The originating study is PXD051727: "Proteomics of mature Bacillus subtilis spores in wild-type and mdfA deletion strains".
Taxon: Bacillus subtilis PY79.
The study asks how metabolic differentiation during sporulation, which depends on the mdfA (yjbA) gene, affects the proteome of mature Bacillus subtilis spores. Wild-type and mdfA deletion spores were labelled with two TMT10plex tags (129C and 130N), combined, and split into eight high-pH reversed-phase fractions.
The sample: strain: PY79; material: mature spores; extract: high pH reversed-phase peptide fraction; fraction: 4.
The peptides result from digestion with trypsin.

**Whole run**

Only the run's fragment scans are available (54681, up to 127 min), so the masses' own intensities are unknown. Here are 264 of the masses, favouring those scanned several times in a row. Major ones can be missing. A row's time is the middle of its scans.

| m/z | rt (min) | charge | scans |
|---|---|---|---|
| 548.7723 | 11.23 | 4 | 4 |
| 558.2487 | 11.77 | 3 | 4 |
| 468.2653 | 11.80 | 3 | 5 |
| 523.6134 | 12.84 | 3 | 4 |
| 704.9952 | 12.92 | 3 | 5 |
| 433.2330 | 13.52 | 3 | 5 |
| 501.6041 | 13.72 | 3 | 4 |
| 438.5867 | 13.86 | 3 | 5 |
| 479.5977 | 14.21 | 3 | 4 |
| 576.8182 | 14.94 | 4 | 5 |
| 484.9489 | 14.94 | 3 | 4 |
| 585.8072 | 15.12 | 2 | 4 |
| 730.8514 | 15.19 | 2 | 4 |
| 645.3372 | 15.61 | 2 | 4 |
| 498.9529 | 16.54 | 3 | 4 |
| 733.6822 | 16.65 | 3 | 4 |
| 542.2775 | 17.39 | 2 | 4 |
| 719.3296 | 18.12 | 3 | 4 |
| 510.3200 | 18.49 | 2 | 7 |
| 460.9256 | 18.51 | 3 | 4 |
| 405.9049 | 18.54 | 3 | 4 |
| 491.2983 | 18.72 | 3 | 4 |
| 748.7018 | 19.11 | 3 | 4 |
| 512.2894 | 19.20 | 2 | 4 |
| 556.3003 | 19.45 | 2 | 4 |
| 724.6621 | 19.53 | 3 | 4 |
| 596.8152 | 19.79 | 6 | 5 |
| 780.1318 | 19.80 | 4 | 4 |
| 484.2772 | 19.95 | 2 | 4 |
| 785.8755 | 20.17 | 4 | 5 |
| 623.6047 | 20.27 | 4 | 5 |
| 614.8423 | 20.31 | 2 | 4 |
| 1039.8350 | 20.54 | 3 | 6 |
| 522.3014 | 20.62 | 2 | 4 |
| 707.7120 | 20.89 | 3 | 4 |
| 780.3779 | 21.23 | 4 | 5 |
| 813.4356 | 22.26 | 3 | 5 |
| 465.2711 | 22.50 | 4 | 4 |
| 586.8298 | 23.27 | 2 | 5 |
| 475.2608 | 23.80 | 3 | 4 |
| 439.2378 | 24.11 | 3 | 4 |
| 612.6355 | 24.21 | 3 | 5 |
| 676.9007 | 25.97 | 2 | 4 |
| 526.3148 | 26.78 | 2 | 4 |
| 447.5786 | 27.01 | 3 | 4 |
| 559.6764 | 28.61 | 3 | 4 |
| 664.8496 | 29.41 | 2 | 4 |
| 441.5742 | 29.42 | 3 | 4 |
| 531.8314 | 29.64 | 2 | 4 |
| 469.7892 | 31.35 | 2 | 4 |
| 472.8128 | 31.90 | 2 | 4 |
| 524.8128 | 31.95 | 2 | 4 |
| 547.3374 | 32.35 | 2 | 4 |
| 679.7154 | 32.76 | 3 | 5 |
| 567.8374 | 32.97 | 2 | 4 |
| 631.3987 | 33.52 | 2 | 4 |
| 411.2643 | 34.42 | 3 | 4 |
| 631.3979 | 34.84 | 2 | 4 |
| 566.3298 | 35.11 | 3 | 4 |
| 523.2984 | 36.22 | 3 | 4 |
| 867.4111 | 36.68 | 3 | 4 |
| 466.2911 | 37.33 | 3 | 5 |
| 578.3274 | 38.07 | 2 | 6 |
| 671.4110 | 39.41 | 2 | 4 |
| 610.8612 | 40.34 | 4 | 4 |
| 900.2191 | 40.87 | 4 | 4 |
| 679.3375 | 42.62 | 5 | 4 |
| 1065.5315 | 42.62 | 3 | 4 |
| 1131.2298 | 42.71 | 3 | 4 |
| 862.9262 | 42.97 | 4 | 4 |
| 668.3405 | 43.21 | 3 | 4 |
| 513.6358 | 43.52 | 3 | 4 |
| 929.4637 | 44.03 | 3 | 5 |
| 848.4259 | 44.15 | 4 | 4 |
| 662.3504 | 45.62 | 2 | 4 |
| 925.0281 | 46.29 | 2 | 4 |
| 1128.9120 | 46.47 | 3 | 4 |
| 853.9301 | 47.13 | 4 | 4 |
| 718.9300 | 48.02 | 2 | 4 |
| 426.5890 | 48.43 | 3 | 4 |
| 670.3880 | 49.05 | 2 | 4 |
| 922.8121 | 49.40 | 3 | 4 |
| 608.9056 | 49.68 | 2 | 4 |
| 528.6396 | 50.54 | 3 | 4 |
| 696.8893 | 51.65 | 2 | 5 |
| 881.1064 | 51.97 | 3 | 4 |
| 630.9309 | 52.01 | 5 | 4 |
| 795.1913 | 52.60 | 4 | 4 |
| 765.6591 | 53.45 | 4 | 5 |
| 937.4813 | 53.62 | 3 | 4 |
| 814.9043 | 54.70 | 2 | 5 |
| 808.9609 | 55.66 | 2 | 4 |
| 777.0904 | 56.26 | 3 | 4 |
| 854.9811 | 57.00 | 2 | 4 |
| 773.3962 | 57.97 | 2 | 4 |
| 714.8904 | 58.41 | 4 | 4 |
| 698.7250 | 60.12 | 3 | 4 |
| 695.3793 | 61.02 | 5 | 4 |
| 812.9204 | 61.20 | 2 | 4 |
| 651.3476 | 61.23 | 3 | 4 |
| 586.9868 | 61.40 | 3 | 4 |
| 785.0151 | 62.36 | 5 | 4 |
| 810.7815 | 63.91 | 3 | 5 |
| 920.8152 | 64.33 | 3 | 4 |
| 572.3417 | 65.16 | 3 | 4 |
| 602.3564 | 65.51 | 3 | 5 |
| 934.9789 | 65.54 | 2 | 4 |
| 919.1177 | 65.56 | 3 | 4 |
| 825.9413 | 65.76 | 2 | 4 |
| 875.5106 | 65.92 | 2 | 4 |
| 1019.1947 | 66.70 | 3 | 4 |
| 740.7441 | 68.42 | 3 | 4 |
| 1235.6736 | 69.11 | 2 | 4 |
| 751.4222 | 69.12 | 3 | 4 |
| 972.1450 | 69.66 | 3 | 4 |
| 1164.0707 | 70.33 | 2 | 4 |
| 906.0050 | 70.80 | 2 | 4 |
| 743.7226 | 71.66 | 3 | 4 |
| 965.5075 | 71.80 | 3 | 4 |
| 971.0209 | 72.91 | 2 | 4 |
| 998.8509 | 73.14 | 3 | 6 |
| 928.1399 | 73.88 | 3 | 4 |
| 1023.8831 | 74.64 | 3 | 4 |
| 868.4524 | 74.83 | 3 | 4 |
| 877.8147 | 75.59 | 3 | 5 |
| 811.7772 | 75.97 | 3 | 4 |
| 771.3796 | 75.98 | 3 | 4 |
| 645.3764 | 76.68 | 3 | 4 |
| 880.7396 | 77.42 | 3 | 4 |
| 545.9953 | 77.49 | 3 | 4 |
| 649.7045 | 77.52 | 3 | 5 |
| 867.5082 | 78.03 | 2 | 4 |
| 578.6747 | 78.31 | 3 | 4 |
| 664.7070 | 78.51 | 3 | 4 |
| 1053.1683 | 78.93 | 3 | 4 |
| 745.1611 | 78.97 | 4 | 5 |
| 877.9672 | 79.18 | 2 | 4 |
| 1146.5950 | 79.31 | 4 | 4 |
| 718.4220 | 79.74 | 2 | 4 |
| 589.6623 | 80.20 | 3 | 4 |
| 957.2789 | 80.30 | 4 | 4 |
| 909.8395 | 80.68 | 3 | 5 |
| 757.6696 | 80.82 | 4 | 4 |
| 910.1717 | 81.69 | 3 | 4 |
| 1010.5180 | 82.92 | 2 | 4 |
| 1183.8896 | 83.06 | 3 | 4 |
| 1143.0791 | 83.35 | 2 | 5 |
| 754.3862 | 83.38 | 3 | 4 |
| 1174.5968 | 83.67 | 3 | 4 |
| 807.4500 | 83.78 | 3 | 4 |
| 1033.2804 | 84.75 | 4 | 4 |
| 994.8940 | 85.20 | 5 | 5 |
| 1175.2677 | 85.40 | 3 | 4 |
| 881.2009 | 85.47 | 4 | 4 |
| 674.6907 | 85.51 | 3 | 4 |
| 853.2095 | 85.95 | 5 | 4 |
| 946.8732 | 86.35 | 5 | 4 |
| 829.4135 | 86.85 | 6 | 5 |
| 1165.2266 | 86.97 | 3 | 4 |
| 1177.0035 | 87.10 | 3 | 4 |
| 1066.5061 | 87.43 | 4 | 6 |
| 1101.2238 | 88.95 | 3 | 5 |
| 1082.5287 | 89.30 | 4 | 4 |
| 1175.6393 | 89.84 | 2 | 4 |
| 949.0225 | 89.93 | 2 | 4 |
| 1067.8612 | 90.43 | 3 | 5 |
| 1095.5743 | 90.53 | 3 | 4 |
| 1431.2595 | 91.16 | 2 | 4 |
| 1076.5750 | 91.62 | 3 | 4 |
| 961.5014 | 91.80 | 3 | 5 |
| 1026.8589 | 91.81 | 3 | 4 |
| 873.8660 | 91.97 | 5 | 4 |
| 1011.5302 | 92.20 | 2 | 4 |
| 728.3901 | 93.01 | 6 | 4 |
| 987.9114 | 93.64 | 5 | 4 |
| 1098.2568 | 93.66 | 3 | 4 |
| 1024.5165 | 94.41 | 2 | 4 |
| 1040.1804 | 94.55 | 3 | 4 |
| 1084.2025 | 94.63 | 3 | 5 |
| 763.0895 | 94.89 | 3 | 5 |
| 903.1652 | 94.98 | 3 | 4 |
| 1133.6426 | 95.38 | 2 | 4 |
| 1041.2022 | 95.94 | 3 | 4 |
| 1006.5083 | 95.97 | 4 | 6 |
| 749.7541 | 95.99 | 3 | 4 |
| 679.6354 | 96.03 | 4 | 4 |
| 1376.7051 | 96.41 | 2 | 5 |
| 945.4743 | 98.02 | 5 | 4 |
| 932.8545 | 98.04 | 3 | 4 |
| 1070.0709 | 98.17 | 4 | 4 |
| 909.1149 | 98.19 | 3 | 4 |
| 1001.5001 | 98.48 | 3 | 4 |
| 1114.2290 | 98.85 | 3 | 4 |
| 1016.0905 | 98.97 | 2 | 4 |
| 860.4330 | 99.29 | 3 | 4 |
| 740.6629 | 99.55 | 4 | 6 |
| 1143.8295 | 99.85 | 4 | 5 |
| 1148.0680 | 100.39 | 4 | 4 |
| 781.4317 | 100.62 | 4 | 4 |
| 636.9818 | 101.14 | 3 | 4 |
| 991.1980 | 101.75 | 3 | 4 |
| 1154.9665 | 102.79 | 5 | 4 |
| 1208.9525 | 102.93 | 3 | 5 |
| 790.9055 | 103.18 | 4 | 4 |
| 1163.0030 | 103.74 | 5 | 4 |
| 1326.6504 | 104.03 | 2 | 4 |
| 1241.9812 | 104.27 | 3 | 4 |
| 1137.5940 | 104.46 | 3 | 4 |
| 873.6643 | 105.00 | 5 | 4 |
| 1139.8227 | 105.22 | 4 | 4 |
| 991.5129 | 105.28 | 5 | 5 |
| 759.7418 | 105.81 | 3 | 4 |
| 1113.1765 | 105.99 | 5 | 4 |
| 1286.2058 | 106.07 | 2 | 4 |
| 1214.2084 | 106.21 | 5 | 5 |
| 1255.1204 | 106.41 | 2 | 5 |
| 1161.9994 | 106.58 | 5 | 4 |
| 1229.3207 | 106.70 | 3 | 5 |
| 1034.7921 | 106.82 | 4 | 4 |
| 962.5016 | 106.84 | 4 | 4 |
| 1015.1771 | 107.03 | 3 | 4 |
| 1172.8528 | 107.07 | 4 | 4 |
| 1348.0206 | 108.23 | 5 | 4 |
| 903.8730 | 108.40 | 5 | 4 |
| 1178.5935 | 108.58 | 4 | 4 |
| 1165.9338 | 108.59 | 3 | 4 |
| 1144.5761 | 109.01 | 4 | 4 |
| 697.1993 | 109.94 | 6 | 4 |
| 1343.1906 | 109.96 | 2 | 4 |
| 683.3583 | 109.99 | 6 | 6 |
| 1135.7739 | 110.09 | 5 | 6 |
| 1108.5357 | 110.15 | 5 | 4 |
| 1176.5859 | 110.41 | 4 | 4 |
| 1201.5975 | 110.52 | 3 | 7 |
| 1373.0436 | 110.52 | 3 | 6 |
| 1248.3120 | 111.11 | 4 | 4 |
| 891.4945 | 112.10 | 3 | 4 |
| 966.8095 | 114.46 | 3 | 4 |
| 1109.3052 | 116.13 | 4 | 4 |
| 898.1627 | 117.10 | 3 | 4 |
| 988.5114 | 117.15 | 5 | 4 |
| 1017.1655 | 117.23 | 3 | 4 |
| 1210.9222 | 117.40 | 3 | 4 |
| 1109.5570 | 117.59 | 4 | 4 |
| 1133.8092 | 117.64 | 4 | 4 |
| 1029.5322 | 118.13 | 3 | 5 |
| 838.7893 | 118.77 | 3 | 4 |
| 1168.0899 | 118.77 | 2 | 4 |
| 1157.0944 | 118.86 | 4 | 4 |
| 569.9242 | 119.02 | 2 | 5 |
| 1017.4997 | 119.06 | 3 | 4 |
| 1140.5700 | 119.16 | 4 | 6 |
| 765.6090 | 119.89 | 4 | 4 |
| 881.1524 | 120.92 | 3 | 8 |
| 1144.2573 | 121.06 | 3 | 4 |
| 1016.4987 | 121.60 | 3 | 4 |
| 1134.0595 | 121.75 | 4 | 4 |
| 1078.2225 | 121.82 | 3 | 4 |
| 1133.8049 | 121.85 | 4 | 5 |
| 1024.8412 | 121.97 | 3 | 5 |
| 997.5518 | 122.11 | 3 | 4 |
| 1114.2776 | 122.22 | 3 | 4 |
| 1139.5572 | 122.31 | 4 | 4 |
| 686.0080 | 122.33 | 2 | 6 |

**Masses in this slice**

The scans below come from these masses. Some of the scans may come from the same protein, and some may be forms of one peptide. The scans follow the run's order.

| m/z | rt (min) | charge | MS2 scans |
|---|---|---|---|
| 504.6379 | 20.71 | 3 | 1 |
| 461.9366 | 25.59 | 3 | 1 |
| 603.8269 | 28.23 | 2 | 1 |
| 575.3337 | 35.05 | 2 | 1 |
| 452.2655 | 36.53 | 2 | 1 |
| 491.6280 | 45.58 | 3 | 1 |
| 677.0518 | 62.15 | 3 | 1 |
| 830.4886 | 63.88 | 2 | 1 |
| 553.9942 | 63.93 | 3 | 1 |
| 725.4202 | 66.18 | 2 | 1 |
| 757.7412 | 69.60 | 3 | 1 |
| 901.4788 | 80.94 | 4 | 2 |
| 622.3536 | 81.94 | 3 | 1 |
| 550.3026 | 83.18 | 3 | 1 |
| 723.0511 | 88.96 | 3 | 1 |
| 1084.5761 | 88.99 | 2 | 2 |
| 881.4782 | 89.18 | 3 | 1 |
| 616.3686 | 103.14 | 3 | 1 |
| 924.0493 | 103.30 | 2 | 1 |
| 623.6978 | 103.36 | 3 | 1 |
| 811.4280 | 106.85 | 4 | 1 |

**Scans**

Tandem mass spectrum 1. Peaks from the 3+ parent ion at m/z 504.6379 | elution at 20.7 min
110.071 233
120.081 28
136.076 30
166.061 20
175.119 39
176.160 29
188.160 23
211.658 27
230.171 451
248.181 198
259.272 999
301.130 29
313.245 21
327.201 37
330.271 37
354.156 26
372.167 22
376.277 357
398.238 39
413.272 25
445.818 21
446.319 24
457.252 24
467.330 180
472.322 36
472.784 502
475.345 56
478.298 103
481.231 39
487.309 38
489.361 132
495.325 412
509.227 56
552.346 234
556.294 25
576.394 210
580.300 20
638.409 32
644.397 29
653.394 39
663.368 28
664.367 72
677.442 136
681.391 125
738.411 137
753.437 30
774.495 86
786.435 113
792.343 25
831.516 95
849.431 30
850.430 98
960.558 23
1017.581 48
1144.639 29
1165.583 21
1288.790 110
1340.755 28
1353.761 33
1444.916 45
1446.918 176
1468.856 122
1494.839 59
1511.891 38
Peak labels:
immonium H	110.071
whole tag	230.171
a(1)	330.271
y(1)	376.277
a(2)	467.330
b(2)-NH3	478.298
y(2)	489.361
b(2)	495.325
b(3)	552.346
y(3)	576.394
a(4)	653.394
b(4)-NH3	664.367
y(4)	677.442
b(4)	681.391
b(5)	738.411
y(5)	774.495
y(6)	831.516
y(7)	960.558
y(8)	1017.581
precursor	1511.891
Proposed peptides:
- K[TMT6plex]HGEGPTSLK[TMT6plex], 0.95

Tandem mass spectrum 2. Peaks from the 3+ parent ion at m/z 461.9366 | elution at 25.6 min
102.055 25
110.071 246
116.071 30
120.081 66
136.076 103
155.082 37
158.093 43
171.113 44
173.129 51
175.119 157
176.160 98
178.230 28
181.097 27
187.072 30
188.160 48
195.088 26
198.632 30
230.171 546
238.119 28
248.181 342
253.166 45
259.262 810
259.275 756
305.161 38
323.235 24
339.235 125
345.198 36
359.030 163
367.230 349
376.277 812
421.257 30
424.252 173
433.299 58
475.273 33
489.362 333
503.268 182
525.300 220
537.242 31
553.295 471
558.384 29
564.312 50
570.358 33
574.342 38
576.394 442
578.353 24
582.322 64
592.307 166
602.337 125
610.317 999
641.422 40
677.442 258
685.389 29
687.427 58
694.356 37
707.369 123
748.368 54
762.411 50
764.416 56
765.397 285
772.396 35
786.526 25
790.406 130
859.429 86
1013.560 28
Relative to scan 1, this peptide measures about 128.10 Da lighter. The peaks in common include that scan's y(1), y(2), y(3) and y(4). Moved by the same mass: scan 1's b(2) to 367.230 (b(1) here), b(3) to 424.252 (b(2) here), b(4) to 553.295 (b(3) here), b(5) to 610.317 (b(4) here).
Peak labels:
immonium E	102.055
immonium H	110.071
GP internal	155.082
GE internal	187.072
whole tag	230.171
a(1)	339.235
b(1)	367.230
y(1)	376.277
b(2)	424.252
y(2)	489.362
a(3)	525.300
b(3)	553.295
y(3)-H2O	558.384
y(3)	576.394
a(4)	582.322
b(4)-H2O	592.307
b(4)	610.317
y(4)	677.442
b(5)	707.369
b(6)-H2O	790.406
Proposed peptides:
- [TMT6plex]-HGEGPTSLK[TMT6plex], 0.99

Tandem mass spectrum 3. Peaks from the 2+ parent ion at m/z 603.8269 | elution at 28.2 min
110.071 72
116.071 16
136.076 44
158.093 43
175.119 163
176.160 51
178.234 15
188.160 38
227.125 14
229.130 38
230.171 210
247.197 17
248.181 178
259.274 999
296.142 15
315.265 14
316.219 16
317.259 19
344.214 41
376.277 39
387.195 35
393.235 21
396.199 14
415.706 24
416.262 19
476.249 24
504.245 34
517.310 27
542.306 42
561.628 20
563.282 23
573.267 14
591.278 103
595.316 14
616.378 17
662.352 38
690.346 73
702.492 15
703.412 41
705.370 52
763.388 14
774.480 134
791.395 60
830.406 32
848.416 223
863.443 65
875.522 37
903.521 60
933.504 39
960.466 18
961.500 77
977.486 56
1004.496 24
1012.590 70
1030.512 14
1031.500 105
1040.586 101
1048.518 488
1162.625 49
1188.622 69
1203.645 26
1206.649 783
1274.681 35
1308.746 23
Peak labels:
y(1)-NH3	158.093
y(1)	175.119
y(2)-NH3	229.130
whole tag	230.171
a(1)	316.219
b(1)	344.214
y(4)	416.262
a(2)	476.249
b(2)	504.245
y(5)	517.310
a(3)	563.282
b(3)-H2O	573.267
b(3)	591.278
precursor-NH3^2	595.316
y(6)	616.378
a(4)	662.352
b(4)	690.346
y(7)	703.412
b(5)	791.395
b(6)-H2O	830.406
b(6)	848.416
y(8)	863.443
a(7)	933.504
b(7)	961.500
precursor	1206.649
Proposed peptides:
- [TMT6plex]-NC[Carbamidomethyl]SVTGLAR, 0.99

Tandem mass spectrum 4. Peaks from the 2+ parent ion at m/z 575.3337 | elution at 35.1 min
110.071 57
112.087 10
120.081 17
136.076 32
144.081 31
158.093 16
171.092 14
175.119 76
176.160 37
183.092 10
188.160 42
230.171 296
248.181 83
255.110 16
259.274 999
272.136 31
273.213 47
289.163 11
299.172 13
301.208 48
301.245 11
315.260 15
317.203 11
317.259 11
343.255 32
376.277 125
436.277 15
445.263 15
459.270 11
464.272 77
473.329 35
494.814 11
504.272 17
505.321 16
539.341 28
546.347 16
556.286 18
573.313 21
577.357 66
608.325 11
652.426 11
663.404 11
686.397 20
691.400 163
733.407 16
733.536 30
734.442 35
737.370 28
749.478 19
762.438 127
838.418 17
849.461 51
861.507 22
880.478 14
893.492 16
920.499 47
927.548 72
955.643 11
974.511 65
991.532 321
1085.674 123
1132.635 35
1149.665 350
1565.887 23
Peak labels:
immonium R-NH3	112.087
immonium Y	136.076
y(1)-NH3	158.093
y(1)	175.119
whole tag	230.171
y(2)-NH3	272.136
a(1)	273.213
y(2)	289.163
LNA internal	299.172
b(1)	301.208
a(2)	436.277
y(4)	459.270
b(2)	464.272
y(5)-NH3	556.286
y(5)	573.313
b(3)	577.357
a(4)	663.404
y(6)	686.397
b(4)	691.400
a(5)	734.442
b(5)	762.438
y(7)	849.461
b(6)	861.507
precursor	1149.665
Proposed peptides:
- [TMT6plex]-AYLNAVNR, 0.99

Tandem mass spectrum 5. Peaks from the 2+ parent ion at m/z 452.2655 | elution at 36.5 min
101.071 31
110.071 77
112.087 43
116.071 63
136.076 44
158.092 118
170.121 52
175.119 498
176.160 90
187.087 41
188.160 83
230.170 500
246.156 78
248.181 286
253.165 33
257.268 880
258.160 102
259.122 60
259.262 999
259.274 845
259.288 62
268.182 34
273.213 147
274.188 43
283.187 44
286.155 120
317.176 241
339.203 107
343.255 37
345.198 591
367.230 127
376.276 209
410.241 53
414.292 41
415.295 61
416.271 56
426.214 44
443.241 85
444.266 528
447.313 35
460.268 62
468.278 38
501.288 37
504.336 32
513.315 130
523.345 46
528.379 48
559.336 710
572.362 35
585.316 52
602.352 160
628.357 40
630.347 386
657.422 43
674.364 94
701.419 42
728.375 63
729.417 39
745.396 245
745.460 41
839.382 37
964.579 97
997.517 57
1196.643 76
Peak labels: -
Proposed peptides: none found

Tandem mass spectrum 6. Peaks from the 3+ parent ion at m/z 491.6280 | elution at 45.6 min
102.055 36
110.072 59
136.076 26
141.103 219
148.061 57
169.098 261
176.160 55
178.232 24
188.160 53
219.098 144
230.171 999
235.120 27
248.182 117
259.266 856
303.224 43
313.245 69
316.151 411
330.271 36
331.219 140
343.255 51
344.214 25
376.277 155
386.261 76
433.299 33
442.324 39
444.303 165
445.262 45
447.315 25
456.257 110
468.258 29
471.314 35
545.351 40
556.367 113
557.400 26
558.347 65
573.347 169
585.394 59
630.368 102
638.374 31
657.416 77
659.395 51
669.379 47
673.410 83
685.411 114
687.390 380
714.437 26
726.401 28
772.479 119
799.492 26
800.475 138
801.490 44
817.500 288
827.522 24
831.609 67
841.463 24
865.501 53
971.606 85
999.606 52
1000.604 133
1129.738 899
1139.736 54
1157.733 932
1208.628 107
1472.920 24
Peak labels:
immonium E	102.055
y(1)	148.061
y(2)	219.098
whole tag	230.171
a(1)	303.224
y(3)	316.151
b(1)	331.219
b(2)	444.303
a(3)	545.351
b(3)	573.347
GGLK[TMT6plex] internal	585.394
b(4)	630.368
a(5)	659.395
b(5)-H2O	669.379
y(4)	673.410
b(5)	687.390
a(6)	772.479
b(6)	800.475
a(7)	1129.738
b(7)	1157.733
Proposed peptides:
- [TMT6plex]-TLEGGLK[TMT6plex]PAE, 0.99

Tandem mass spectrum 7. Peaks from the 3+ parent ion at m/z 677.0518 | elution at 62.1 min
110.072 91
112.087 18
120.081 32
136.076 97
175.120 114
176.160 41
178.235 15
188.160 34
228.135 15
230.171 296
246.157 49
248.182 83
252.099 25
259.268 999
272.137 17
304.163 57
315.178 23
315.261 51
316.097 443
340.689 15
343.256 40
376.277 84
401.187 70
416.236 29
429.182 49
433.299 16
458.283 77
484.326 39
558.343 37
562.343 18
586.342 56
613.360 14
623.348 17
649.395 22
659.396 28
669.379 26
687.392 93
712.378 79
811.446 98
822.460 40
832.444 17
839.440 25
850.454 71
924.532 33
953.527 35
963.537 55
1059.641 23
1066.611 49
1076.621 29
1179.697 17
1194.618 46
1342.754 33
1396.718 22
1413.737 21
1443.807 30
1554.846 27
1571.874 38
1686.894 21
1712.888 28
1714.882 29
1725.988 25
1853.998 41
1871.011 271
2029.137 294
Peak labels:
immonium R-NH3	112.087
immonium Y	136.076
y(1)	175.120
whole tag	230.171
y(2)	304.163
a(1)	315.261
b(1)	343.256
b(2)	458.283
a(3)	558.343
b(3)	586.342
a(4)	659.396
b(4)-H2O	669.379
b(4)	687.392
a(5)	822.460
b(5)-H2O	832.444
b(5)	850.454
y(5)	953.527
b(6)	963.537
y(6)	1066.611
b(7)	1076.621
y(7)	1179.697
y(8)	1342.754
y(9)	1443.807
y(10)-NH3	1554.846
y(10)	1571.874
y(11)	1686.894
b(10)	1725.988
precursor	2029.137
Proposed peptides:
- [TMT6plex]-LDQTYLLYK[TMT6plex]EER, 0.99

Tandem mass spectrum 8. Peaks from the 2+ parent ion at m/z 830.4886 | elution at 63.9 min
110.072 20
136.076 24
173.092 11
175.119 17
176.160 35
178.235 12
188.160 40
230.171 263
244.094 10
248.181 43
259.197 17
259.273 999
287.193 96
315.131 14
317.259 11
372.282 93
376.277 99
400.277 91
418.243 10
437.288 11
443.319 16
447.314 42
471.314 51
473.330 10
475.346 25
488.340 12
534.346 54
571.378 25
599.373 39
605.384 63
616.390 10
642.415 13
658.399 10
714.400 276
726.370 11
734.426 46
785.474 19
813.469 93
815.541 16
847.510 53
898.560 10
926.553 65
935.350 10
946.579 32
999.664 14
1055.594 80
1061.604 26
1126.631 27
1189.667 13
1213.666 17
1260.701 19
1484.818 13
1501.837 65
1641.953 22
Peak labels:
whole tag	230.171
QD internal	244.094
a(1)	259.197
b(1)	287.193
AQD internal	315.131
a(2)	372.282
y(1)	376.277
b(2)	400.277
a(3)	443.319
y(2)	447.314
b(3)	471.314
y(3)	534.346
a(4)	571.378
b(4)	599.373
y(4)	605.384
b(5)	714.400
y(5)	734.426
a(6)	785.474
b(6)	813.469
y(6)	847.510
a(7)	898.560
b(7)	926.553
y(7)	946.579
b(8)	1055.594
y(8)	1061.604
b(9)	1126.631
y(9)	1189.667
b(10)	1213.666
y(10)	1260.701
Proposed peptides:
- [TMT6plex]-GIAQDVLEASAK[TMT6plex], 0.99

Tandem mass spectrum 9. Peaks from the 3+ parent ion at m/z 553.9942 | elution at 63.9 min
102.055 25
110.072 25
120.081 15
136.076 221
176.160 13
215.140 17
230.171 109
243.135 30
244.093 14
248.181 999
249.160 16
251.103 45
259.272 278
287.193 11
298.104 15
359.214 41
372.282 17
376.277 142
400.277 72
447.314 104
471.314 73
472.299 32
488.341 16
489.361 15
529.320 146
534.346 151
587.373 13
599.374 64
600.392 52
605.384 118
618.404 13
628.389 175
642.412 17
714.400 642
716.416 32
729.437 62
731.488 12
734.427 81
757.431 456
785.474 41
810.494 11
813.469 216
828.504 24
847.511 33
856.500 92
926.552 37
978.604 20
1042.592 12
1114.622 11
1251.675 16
The same neutral mass as scan 8, in a different charge state and at about the same time. The peaks in common include scan 8's b(6), b(7), y(1), y(2), y(3), y(4), y(5) and y(6).
Peak labels:
immonium E	102.055
whole tag	230.171
b(1)	287.193
a(2)	372.282
y(1)	376.277
b(2)	400.277
y(2)	447.314
b(3)	471.314
y(3)	534.346
y(4)-H2O	587.373
b(4)	599.374
y(4)	605.384
b(5)	714.400
y(5)-H2O	716.416
y(5)	734.427
a(6)	785.474
b(6)	813.469
y(6)	847.511
b(7)	926.552
Proposed peptides:
- [TMT6plex]-GIAQDVLEASAK[TMT6plex], 0.99

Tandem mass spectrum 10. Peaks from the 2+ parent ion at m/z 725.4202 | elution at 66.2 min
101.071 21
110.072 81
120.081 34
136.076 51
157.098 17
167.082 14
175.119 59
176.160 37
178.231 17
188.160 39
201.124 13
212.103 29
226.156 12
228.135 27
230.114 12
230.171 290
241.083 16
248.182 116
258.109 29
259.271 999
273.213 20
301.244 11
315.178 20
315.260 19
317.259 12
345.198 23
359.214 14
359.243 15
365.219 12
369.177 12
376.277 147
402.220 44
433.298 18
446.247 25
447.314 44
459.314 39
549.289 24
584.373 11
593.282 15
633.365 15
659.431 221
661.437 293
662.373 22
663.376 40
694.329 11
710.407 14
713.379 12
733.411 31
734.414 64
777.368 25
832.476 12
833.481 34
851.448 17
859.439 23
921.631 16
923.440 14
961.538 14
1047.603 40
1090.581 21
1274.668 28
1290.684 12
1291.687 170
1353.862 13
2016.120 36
Peak labels:
immonium F	120.081
y(1)	175.119
whole tag	230.171
y(3)	359.243
b(2)	402.220
b(3)	549.289
b(4)	662.373
b(4) M+1	663.376
b(5)	733.411
b(5) M+1	734.414
b(6)	832.476
b(6) M+1	833.481
b(7)	961.538
y(9)	1047.603
b(8)	1090.581
b(10)	1274.668
Proposed peptides:
- [TMT6plex]-GDFLAVQ[Deamidated]EIAR via the M+1 peak, 0.60
- [TMT6plex]-GDFLAVQEIAR via the M+2 peak, 0.10
Either deamidation, or the instrument picked a heavier isotope.

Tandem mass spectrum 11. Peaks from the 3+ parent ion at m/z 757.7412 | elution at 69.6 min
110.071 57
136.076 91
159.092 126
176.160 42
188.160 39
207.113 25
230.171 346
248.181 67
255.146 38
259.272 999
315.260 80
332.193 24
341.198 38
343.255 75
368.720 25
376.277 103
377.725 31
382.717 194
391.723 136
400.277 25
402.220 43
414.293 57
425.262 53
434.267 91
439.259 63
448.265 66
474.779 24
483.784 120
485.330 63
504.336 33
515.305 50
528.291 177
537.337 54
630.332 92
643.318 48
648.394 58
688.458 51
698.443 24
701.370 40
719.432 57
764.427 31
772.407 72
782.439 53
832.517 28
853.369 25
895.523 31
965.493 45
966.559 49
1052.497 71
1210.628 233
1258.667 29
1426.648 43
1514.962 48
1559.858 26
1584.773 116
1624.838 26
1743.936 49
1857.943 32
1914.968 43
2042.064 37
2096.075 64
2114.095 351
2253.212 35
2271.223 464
Peak labels:
immonium W	159.092
whole tag	230.171
y(2)-NH3	255.146
b(2)	402.220
b(3)	515.305
y(5)	528.291
b(4)	630.332
y(6)	643.318
b(5)	701.370
b(6)	772.407
b(12)	1743.936
precursor	2271.223
Proposed peptides:
- [TMT6plex]-GDIDAAWEALK[TMT6plex]DGAQPR, 0.90

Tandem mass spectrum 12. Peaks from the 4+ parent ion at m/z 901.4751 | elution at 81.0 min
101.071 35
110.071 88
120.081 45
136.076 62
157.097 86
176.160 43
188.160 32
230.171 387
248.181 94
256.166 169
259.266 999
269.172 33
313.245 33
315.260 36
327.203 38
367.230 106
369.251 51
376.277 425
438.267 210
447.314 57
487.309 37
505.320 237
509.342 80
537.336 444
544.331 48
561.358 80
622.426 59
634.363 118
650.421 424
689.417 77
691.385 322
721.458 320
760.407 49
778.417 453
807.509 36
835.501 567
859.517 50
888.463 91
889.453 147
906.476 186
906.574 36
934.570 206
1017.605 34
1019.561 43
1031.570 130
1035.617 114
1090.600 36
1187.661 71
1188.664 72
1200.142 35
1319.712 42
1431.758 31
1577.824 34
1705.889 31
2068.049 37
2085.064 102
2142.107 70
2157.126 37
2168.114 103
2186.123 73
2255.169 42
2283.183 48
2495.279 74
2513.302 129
Peak labels:
immonium Q	101.071
immonium H	110.071
whole tag	230.171
b(3)^2	269.172
b(1)	367.230
y(1)	376.277
b(2)	438.267
y(2)-H2O	487.309
y(2)	505.320
a(3)	509.342
b(3)	537.336
a(4)	622.426
y(3)	634.363
b(4)	650.421
y(4)	691.385
b(5)	721.458
y(5)-H2O	760.407
y(5)	778.417
a(6)	807.509
b(6)	835.501
y(6)-H2O	888.463
y(6)-NH3	889.453
y(6)	906.476
a(7)	906.574
b(7)	934.570
b(8)-H2O	1017.605
y(7)	1019.561
b(8)	1035.617
y(8)	1090.600
b(10)-H2O	1188.664
b(12)-NH3	1431.758
b(13)	1577.824
b(14)	1705.889
b(17)-NH3	2068.049
b(17)	2085.064
b(18)-H2O	2168.114
b(18)	2186.123
y(18)	2283.183
b(21)-H2O	2495.279
b(21)	2513.302
Proposed peptides:
- [TMT6plex]-HAVIANVTGNNQEQLEHTIVDAIQSGEEK[TMT6plex], 0.99

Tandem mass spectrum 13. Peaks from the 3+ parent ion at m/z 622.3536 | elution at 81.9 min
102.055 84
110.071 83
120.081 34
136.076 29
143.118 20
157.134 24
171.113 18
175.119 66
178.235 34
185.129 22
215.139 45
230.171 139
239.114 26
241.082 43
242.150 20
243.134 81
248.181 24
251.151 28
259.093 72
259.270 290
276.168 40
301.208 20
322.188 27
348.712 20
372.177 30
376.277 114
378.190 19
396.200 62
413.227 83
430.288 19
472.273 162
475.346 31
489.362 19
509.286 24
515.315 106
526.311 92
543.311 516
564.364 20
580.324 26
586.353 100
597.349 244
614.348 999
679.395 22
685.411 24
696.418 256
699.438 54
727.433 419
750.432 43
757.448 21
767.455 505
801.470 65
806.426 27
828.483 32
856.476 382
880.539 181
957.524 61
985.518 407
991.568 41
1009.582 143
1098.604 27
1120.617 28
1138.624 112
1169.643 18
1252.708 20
Peak labels:
immonium E	102.055
immonium H	110.071
AV-CO internal	143.118
AL-CO internal	157.134
AV internal	171.113
y(1)	175.119
AL internal	185.129
LE-CO internal	215.139
whole tag	230.171
HT internal	239.114
EE-H2O internal	241.082
AVA internal	242.150
LE internal	243.134
LH internal	251.151
EE internal	259.093
y(2)	276.168
b(1)	301.208
ALH internal	322.188
y(6)^2	348.712
LEE internal	372.177
y(3)-NH3	396.200
y(3)	413.227
b(3)	472.273
y(4)-NH3	509.286
a(4)	515.315
y(4)	526.311
b(4)	543.311
y(5)-NH3	580.324
a(5)	586.353
y(5)	597.349
b(5)	614.348
y(6)-NH3	679.395
y(6)	696.418
a(6)	699.438
b(6)	727.433
y(7)-NH3	750.432
y(7)	767.455
a(7)	828.483
b(7)	856.476
y(8)	880.539
a(8)	957.524
b(8)	985.518
y(9)-H2O	991.568
y(9)	1009.582
b(9)	1098.604
y(10)-H2O	1120.617
y(10)	1138.624
b(10)	1169.643
Proposed peptides:
- [TMT6plex]-AGNAALEEIAVALHTR, 0.99

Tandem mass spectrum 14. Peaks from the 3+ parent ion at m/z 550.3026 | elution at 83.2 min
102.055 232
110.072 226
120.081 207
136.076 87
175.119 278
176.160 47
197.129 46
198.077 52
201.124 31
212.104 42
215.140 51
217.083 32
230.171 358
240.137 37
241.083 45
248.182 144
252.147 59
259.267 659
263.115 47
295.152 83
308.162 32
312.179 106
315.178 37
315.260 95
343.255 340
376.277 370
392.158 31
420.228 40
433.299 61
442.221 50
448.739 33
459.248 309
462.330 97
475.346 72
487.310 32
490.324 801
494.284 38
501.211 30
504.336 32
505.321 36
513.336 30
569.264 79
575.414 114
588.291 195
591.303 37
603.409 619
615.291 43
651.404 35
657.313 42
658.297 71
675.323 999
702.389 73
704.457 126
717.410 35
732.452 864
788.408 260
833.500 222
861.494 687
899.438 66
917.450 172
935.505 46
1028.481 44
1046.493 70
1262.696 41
Peak labels:
immonium E	102.055
immonium H	110.072
immonium F	120.081
y(1)	175.119
IS internal	201.124
SE internal	217.083
whole tag	230.171
y(2)-NH3	295.152
y(2)	312.179
a(1)	315.260
b(1)	343.255
y(3)-NH3	442.221
y(3)	459.248
a(2)	462.330
b(2)	490.324
SEFH internal	501.211
a(3)	575.414
y(4)	588.291
b(3)	603.409
y(5)-H2O	657.313
y(5)-NH3	658.297
y(5)	675.323
a(4)	704.457
b(4)	732.452
y(6)	788.408
a(5)	833.500
b(5)	861.494
y(7)-H2O	899.438
y(7)	917.450
y(8)-H2O	1028.481
y(8)	1046.493
Proposed peptides:
- [TMT6plex]-LFLEEISEFHR, 0.99

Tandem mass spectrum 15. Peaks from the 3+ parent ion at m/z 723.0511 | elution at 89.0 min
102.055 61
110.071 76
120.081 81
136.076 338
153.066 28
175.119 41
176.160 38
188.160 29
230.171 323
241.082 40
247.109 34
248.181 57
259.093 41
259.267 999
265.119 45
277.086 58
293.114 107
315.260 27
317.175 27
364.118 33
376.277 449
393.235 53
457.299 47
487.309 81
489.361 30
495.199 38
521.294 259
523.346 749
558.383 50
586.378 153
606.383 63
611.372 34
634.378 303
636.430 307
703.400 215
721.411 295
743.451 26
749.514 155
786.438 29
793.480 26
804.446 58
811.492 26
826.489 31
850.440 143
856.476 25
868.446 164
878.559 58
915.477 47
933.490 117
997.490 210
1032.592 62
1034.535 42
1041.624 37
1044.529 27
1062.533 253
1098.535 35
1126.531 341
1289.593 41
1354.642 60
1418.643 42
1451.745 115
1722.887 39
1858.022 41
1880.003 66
Peak labels:
immonium E	102.055
immonium F	120.081
immonium Y	136.076
whole tag	230.171
EE-H2O internal	241.082
EE internal	259.093
EY-CO internal	265.119
M[Oxidation]E internal	277.086
EY internal	293.114
SM[Oxidation]E internal	364.118
y(1)	376.277
b(1)	393.235
b(2)	521.294
y(2)	523.346
a(3)	606.383
b(3)	634.378
y(3)	636.430
b(4)-H2O	703.400
b(4)	721.411
y(4)	749.514
b(5)-CH4SO	804.446
b(5)-H2O	850.440
b(5)	868.446
y(5)	878.559
b(6)-CH4SO	933.490
b(6)	997.490
y(6)	1041.624
b(7)-CH4SO	1062.533
a(7)	1098.535
b(7)	1126.531
b(8)	1289.593
b(9)-CH4SO	1354.642
b(9)	1418.643
Proposed peptides:
- [TMT6plex]-YQLSM[Oxidation]EEYELLFK[TMT6plex], 0.99

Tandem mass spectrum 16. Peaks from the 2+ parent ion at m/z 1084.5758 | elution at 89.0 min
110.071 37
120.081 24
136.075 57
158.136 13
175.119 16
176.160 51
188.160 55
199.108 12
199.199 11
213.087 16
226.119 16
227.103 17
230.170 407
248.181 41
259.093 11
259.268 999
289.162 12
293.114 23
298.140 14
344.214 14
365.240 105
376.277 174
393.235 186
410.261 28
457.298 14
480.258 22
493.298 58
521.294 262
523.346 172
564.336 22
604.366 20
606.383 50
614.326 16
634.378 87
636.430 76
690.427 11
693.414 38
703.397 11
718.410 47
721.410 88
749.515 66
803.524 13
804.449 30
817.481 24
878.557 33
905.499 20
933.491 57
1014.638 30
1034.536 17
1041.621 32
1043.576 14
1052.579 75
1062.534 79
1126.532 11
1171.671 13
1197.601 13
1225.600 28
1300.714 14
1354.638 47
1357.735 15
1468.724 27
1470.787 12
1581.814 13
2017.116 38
Peak labels:
immonium F	120.081
immonium Y	136.075
whole tag	230.170
a(1)	365.240
y(1)	376.277
b(1)	393.235
a(2)	493.298
b(2)	521.294
y(2)	523.346
a(3)	606.383
b(3)	634.378
y(3)	636.430
a(4)	693.414
b(4)-H2O	703.397
b(4)	721.410
y(4)	749.515
b(5)-CH4SO	804.449
y(5)	878.557
b(6)-CH4SO	933.491
y(6)	1041.621
b(7)-CH4SO	1062.534
b(7)	1126.532
b(8)-CH4SO	1225.600
b(9)-CH4SO	1354.638
Proposed peptides:
- [TMT6plex]-YQLSM[Oxidation]EEYELLFK[TMT6plex] via the M+1 peak, 0.99

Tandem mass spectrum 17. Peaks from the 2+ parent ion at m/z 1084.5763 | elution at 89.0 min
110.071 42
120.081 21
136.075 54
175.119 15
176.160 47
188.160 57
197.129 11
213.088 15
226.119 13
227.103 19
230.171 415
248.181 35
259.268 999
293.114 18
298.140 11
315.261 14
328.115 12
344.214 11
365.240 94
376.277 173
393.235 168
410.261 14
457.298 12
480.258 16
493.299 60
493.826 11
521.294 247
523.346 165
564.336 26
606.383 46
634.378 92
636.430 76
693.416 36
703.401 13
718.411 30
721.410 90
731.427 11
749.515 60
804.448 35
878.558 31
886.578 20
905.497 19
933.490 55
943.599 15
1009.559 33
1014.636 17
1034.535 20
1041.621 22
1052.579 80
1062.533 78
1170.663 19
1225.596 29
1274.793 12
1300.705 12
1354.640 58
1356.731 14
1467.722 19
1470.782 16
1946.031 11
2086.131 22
Peak labels:
immonium F	120.081
immonium Y	136.075
whole tag	230.171
a(1)	365.240
y(1)	376.277
b(1)	393.235
a(2)	493.299
b(2)	521.294
y(2)	523.346
a(3)	606.383
b(3)	634.378
y(3)	636.430
a(4)	693.416
b(4)-H2O	703.401
b(4)	721.410
y(4)	749.515
b(5)-CH4SO	804.448
y(5)	878.558
b(6)-CH4SO	933.490
y(6)	1041.621
b(7)-CH4SO	1062.533
y(7)	1170.663
b(8)-CH4SO	1225.596
b(9)-CH4SO	1354.640
b(10)-CH4SO	1467.722
Proposed peptides:
- [TMT6plex]-YQLSM[Oxidation]EEYELLFK[TMT6plex] via the M+1 peak, 0.99

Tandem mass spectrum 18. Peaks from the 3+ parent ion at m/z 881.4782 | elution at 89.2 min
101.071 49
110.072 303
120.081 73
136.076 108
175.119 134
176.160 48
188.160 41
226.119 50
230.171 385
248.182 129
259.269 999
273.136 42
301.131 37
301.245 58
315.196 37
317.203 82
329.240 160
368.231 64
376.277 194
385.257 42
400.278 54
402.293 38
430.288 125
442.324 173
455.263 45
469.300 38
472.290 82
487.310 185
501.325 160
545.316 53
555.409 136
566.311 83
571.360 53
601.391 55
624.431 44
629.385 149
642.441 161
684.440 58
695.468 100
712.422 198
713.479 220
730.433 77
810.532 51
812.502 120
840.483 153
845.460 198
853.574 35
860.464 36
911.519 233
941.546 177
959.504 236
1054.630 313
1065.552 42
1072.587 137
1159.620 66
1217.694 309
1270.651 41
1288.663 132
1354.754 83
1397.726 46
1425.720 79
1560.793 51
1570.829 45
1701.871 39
Peak labels:
immonium Q	101.071
immonium H	110.072
immonium Y	136.076
y(1)	175.119
whole tag	230.171
HY-CO internal	273.136
HY internal	301.131
b(1)	317.203
y(3)-NH3	368.231
y(3)	385.257
a(2)	402.293
b(2)	430.288
y(4)-NH3	455.263
y(4)	472.290
b(3)	501.325
y(5)	571.360
a(4)	601.391
b(4)	629.385
y(6)	684.440
b(5)-H2O	712.422
b(5)	730.433
y(7)	812.502
b(6)	845.460
y(8)	941.546
b(7)	959.504
y(9)	1054.630
b(8)	1072.587
b(9)	1159.620
y(10)	1217.694
b(10)-H2O	1270.651
b(10)	1288.663
y(11)	1354.754
a(11)	1397.726
b(11)	1425.720
y(13)	1570.829
b(13)	1701.871
Proposed peptides:
- [TMT6plex]-SIAQTN[Deamidated]NLSEHYLEQLVSPLR, 0.85

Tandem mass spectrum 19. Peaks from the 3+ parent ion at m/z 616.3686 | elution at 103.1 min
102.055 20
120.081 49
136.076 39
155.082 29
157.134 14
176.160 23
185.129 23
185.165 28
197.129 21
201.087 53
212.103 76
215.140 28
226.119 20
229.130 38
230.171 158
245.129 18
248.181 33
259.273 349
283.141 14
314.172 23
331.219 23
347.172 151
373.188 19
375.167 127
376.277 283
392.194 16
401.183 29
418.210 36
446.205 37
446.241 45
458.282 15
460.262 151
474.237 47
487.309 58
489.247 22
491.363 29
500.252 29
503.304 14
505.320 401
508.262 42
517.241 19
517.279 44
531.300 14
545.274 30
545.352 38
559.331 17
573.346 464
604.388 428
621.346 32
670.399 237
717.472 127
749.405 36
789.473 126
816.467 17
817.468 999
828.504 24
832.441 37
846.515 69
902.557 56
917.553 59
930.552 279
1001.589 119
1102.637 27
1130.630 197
Peak labels:
immonium E	102.055
immonium F	120.081
LA-CO internal	157.134
LA internal	185.129
AE internal	201.087
whole tag	230.171
PF internal	245.129
LAE internal	314.172
b(1)	331.219
y(1)	376.277
b(2)	460.262
y(2)-H2O	487.309
y(2)	505.320
a(3)	545.352
b(3)	573.346
y(3)	604.388
b(4)	670.399
y(4)	717.472
a(5)	789.473
b(5)	817.468
y(5)-H2O	828.504
y(5)	846.515
a(6)	902.557
y(6)	917.553
b(6)	930.552
b(7)	1001.589
a(8)	1102.637
b(8)	1130.630
Proposed peptides:
- [TMT6plex]-TELPFLAEIVEK[TMT6plex], 0.99

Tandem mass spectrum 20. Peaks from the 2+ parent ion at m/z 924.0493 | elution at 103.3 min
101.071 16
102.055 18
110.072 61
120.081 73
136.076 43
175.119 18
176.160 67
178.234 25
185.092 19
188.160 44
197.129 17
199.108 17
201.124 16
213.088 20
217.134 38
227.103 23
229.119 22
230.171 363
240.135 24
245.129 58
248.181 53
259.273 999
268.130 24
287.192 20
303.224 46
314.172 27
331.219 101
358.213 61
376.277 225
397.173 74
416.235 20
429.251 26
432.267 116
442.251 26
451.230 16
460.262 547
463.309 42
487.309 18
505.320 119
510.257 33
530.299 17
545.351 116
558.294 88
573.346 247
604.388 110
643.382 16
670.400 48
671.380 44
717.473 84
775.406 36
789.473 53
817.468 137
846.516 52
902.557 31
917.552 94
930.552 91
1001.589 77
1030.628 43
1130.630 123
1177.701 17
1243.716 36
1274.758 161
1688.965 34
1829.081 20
The same neutral mass as scan 19, at another charge and at about the same time. Shared peaks include that scan's b(7), b(8), y(1), y(2), y(3), y(4), y(5) and y(6).
Peak labels:
immonium E	102.055
immonium F	120.081
VE-CO internal	201.124
PF-CO internal	217.134
VE internal	229.119
whole tag	230.171
PF internal	245.129
a(1)	303.224
LAE internal	314.172
b(1)	331.219
LPF internal	358.213
y(1)	376.277
PFLA internal	429.251
a(2)	432.267
b(2)-H2O	442.251
b(2)	460.262
y(2)-H2O	487.309
y(2)	505.320
a(3)	545.351
PFLAE internal	558.294
b(3)	573.346
y(3)	604.388
b(4)	670.400
PFLAEI internal	671.380
y(4)	717.473
a(5)	789.473
b(5)	817.468
y(5)	846.516
a(6)	902.557
y(6)	917.552
b(6)	930.552
b(7)	1001.589
y(7)	1030.628
b(8)	1130.630
y(8)	1177.701
b(9)	1243.716
y(9)	1274.758
Proposed peptides:
- [TMT6plex]-TELPFLAEIVEK[TMT6plex], 0.99

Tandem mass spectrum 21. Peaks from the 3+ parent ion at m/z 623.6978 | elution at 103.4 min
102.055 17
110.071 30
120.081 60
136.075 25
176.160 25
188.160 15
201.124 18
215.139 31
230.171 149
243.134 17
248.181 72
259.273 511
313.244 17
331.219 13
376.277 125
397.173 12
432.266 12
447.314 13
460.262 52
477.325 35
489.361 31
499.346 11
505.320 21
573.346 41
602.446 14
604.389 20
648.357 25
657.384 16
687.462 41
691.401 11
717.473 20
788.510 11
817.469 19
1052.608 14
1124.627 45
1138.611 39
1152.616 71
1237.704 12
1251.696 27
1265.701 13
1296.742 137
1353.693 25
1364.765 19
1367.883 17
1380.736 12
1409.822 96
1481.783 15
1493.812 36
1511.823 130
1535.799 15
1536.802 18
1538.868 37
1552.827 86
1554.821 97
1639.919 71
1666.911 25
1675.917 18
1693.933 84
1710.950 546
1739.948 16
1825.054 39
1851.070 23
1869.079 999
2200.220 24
Relative to scan 20, the neutral mass is about 21.99 Da heavier. Recurring here: that scan's b(1), b(2), b(3), b(5), y(1), y(2), y(3) and y(4). Shifted by that mass: scan 20's b(8) to 1152.616, b(9) to 1265.701, y(9) to 1296.742.
Peak labels:
immonium E	102.055
immonium F	120.081
whole tag	230.171
b(1)	331.219
y(1)	376.277
a(2)	432.266
b(2)	460.262
y(2)	505.320
b(3)	573.346
y(3)	604.389
y(4)	717.473
b(5)	817.469
a(8)	1124.627
b(8)	1152.616
a(9)	1237.704
b(9)	1265.701
y(9)	1296.742
b(10)	1364.765
y(10)	1409.822
b(11)	1493.812
y(11)	1538.868
precursor	1869.079
Proposed peptides:
- [TMT6plex]-TELPFLAEIVEK[TMT6plex] with a sodium ion in place of a proton (+21.982 Da) (unlocalised), 0.90

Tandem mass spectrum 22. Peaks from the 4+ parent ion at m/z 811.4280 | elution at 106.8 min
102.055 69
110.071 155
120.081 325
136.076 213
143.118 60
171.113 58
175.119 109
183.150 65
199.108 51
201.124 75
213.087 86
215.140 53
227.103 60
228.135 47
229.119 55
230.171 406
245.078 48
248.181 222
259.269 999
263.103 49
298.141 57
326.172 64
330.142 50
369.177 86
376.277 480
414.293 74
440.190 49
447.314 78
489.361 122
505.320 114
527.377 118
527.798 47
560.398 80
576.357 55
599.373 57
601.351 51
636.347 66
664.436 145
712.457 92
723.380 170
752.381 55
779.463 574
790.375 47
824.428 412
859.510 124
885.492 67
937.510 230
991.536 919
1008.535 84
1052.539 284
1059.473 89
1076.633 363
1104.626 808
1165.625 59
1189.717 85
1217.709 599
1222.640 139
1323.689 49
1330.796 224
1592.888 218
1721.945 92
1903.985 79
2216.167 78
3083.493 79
Peak labels:
immonium E	102.055
immonium H	110.071
immonium F	120.081
GL-CO internal	143.118
GL internal	171.113
y(1)	175.119
PT internal	199.108
DI-CO internal	201.124
DP internal	213.087
IT internal	215.140
EP internal	227.103
NI internal	228.135
DI internal	229.119
whole tag	230.171
DE internal	245.078
FD internal	263.103
PDI internal	326.172
b(2)	414.293
b(3)	527.377
y(5)	636.347
b(4)	664.436
y(6)	723.380
b(5)	779.463
y(7)	824.428
y(8)	937.510
b(7)	991.536
y(9)	1052.539
a(8)	1076.633
b(8)	1104.626
y(10)	1165.625
a(9)	1189.717
b(9)	1217.709
y(11)	1222.640
y(12)	1323.689
b(10)	1330.796
b(12)	1592.888
b(13)	1721.945
Proposed peptides:
- [TMT6plex]-ALIHDPDIILFDEPTTGLDITSSNIFR, 0.90

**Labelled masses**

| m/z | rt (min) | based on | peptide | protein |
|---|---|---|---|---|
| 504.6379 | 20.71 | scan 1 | K[TMT6plex]HGEGPTSLK[TMT6plex] | cymR |
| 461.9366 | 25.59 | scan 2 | [TMT6plex]-HGEGPTSLK[TMT6plex] | cymR |
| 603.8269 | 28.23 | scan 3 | [TMT6plex]-NC[Carbamidomethyl]SVTGLAR | leuA |
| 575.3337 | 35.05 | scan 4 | [TMT6plex]-AYLNAVNR | leuA |
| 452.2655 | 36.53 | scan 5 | unlabelled | - |
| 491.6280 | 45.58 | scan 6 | [TMT6plex]-TLEGGLK[TMT6plex]PAE | sspI |
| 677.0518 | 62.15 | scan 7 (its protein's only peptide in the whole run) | [TMT6plex]-LDQTYLLYK[TMT6plex]EER | ygaE (rests on one peptide) |
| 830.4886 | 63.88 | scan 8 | [TMT6plex]-GIAQDVLEASAK[TMT6plex] | leuA |
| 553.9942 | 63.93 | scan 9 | [TMT6plex]-GIAQDVLEASAK[TMT6plex] | leuA |
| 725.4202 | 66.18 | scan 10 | [TMT6plex]-GDFLAVQ[Deamidated]EIAR via the M+1 peak (uncertain) | leuA, if the peptide is right |
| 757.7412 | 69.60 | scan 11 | [TMT6plex]-GDIDAAWEALK[TMT6plex]DGAQPR | leuA |
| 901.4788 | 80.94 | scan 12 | [TMT6plex]-HAVIANVTGNNQEQLEHTIVDAIQSGEEK[TMT6plex] | sspI |
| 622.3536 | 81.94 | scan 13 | [TMT6plex]-AGNAALEEIAVALHTR | leuA |
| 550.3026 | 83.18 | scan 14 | [TMT6plex]-LFLEEISEFHR | pksG |
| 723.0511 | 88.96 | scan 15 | [TMT6plex]-YQLSM[Oxidation]EEYELLFK[TMT6plex] | pksG |
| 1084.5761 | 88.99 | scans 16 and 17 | [TMT6plex]-YQLSM[Oxidation]EEYELLFK[TMT6plex] via the M+1 peak | pksG |
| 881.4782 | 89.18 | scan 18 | [TMT6plex]-SIAQTN[Deamidated]NLSEHYLEQLVSPLR | cymR |
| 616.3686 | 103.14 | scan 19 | [TMT6plex]-TELPFLAEIVEK[TMT6plex] | leuA |
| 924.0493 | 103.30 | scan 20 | [TMT6plex]-TELPFLAEIVEK[TMT6plex] | leuA |
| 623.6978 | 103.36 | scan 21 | [TMT6plex]-TELPFLAEIVEK[TMT6plex] with a sodium ion in place of a proton (+21.982 Da); the site is not settled | leuA |
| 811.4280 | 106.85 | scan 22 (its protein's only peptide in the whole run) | [TMT6plex]-ALIHDPDIILFDEPTTGLDITSSNIFR | natA (rests on one peptide) |

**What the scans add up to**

- Scans 1, 2 and 18: 3 peptides of HTH-type transcriptional regulator CymR (cymR, O34527). These scans cover residues 20-50 of its 138 residues.
- Scans 3, 4, 8, 9, 11, 13, 19, 20 and 21: 6 peptides of 2-isopropylmalate synthase (leuA, P94565). These scans cover residues 66-74, 78-94, 145-156, 235-250 and 480-499 of its 518 residues. Scan 10 may belong here too.
- Scans 6 and 12: 2 peptides of Small, acid-soluble spore protein I (sspI, P94537). These scans cover residues 7-35 and 62-71 of its 71 residues.
- Scans 14, 15, 16 and 17: 2 peptides of Polyketide biosynthesis 3-hydroxy-3-methylglutaryl-ACP synthase PksG (pksG, P40830). These scans cover residues 360-372 and 404-414 of its 420 residues.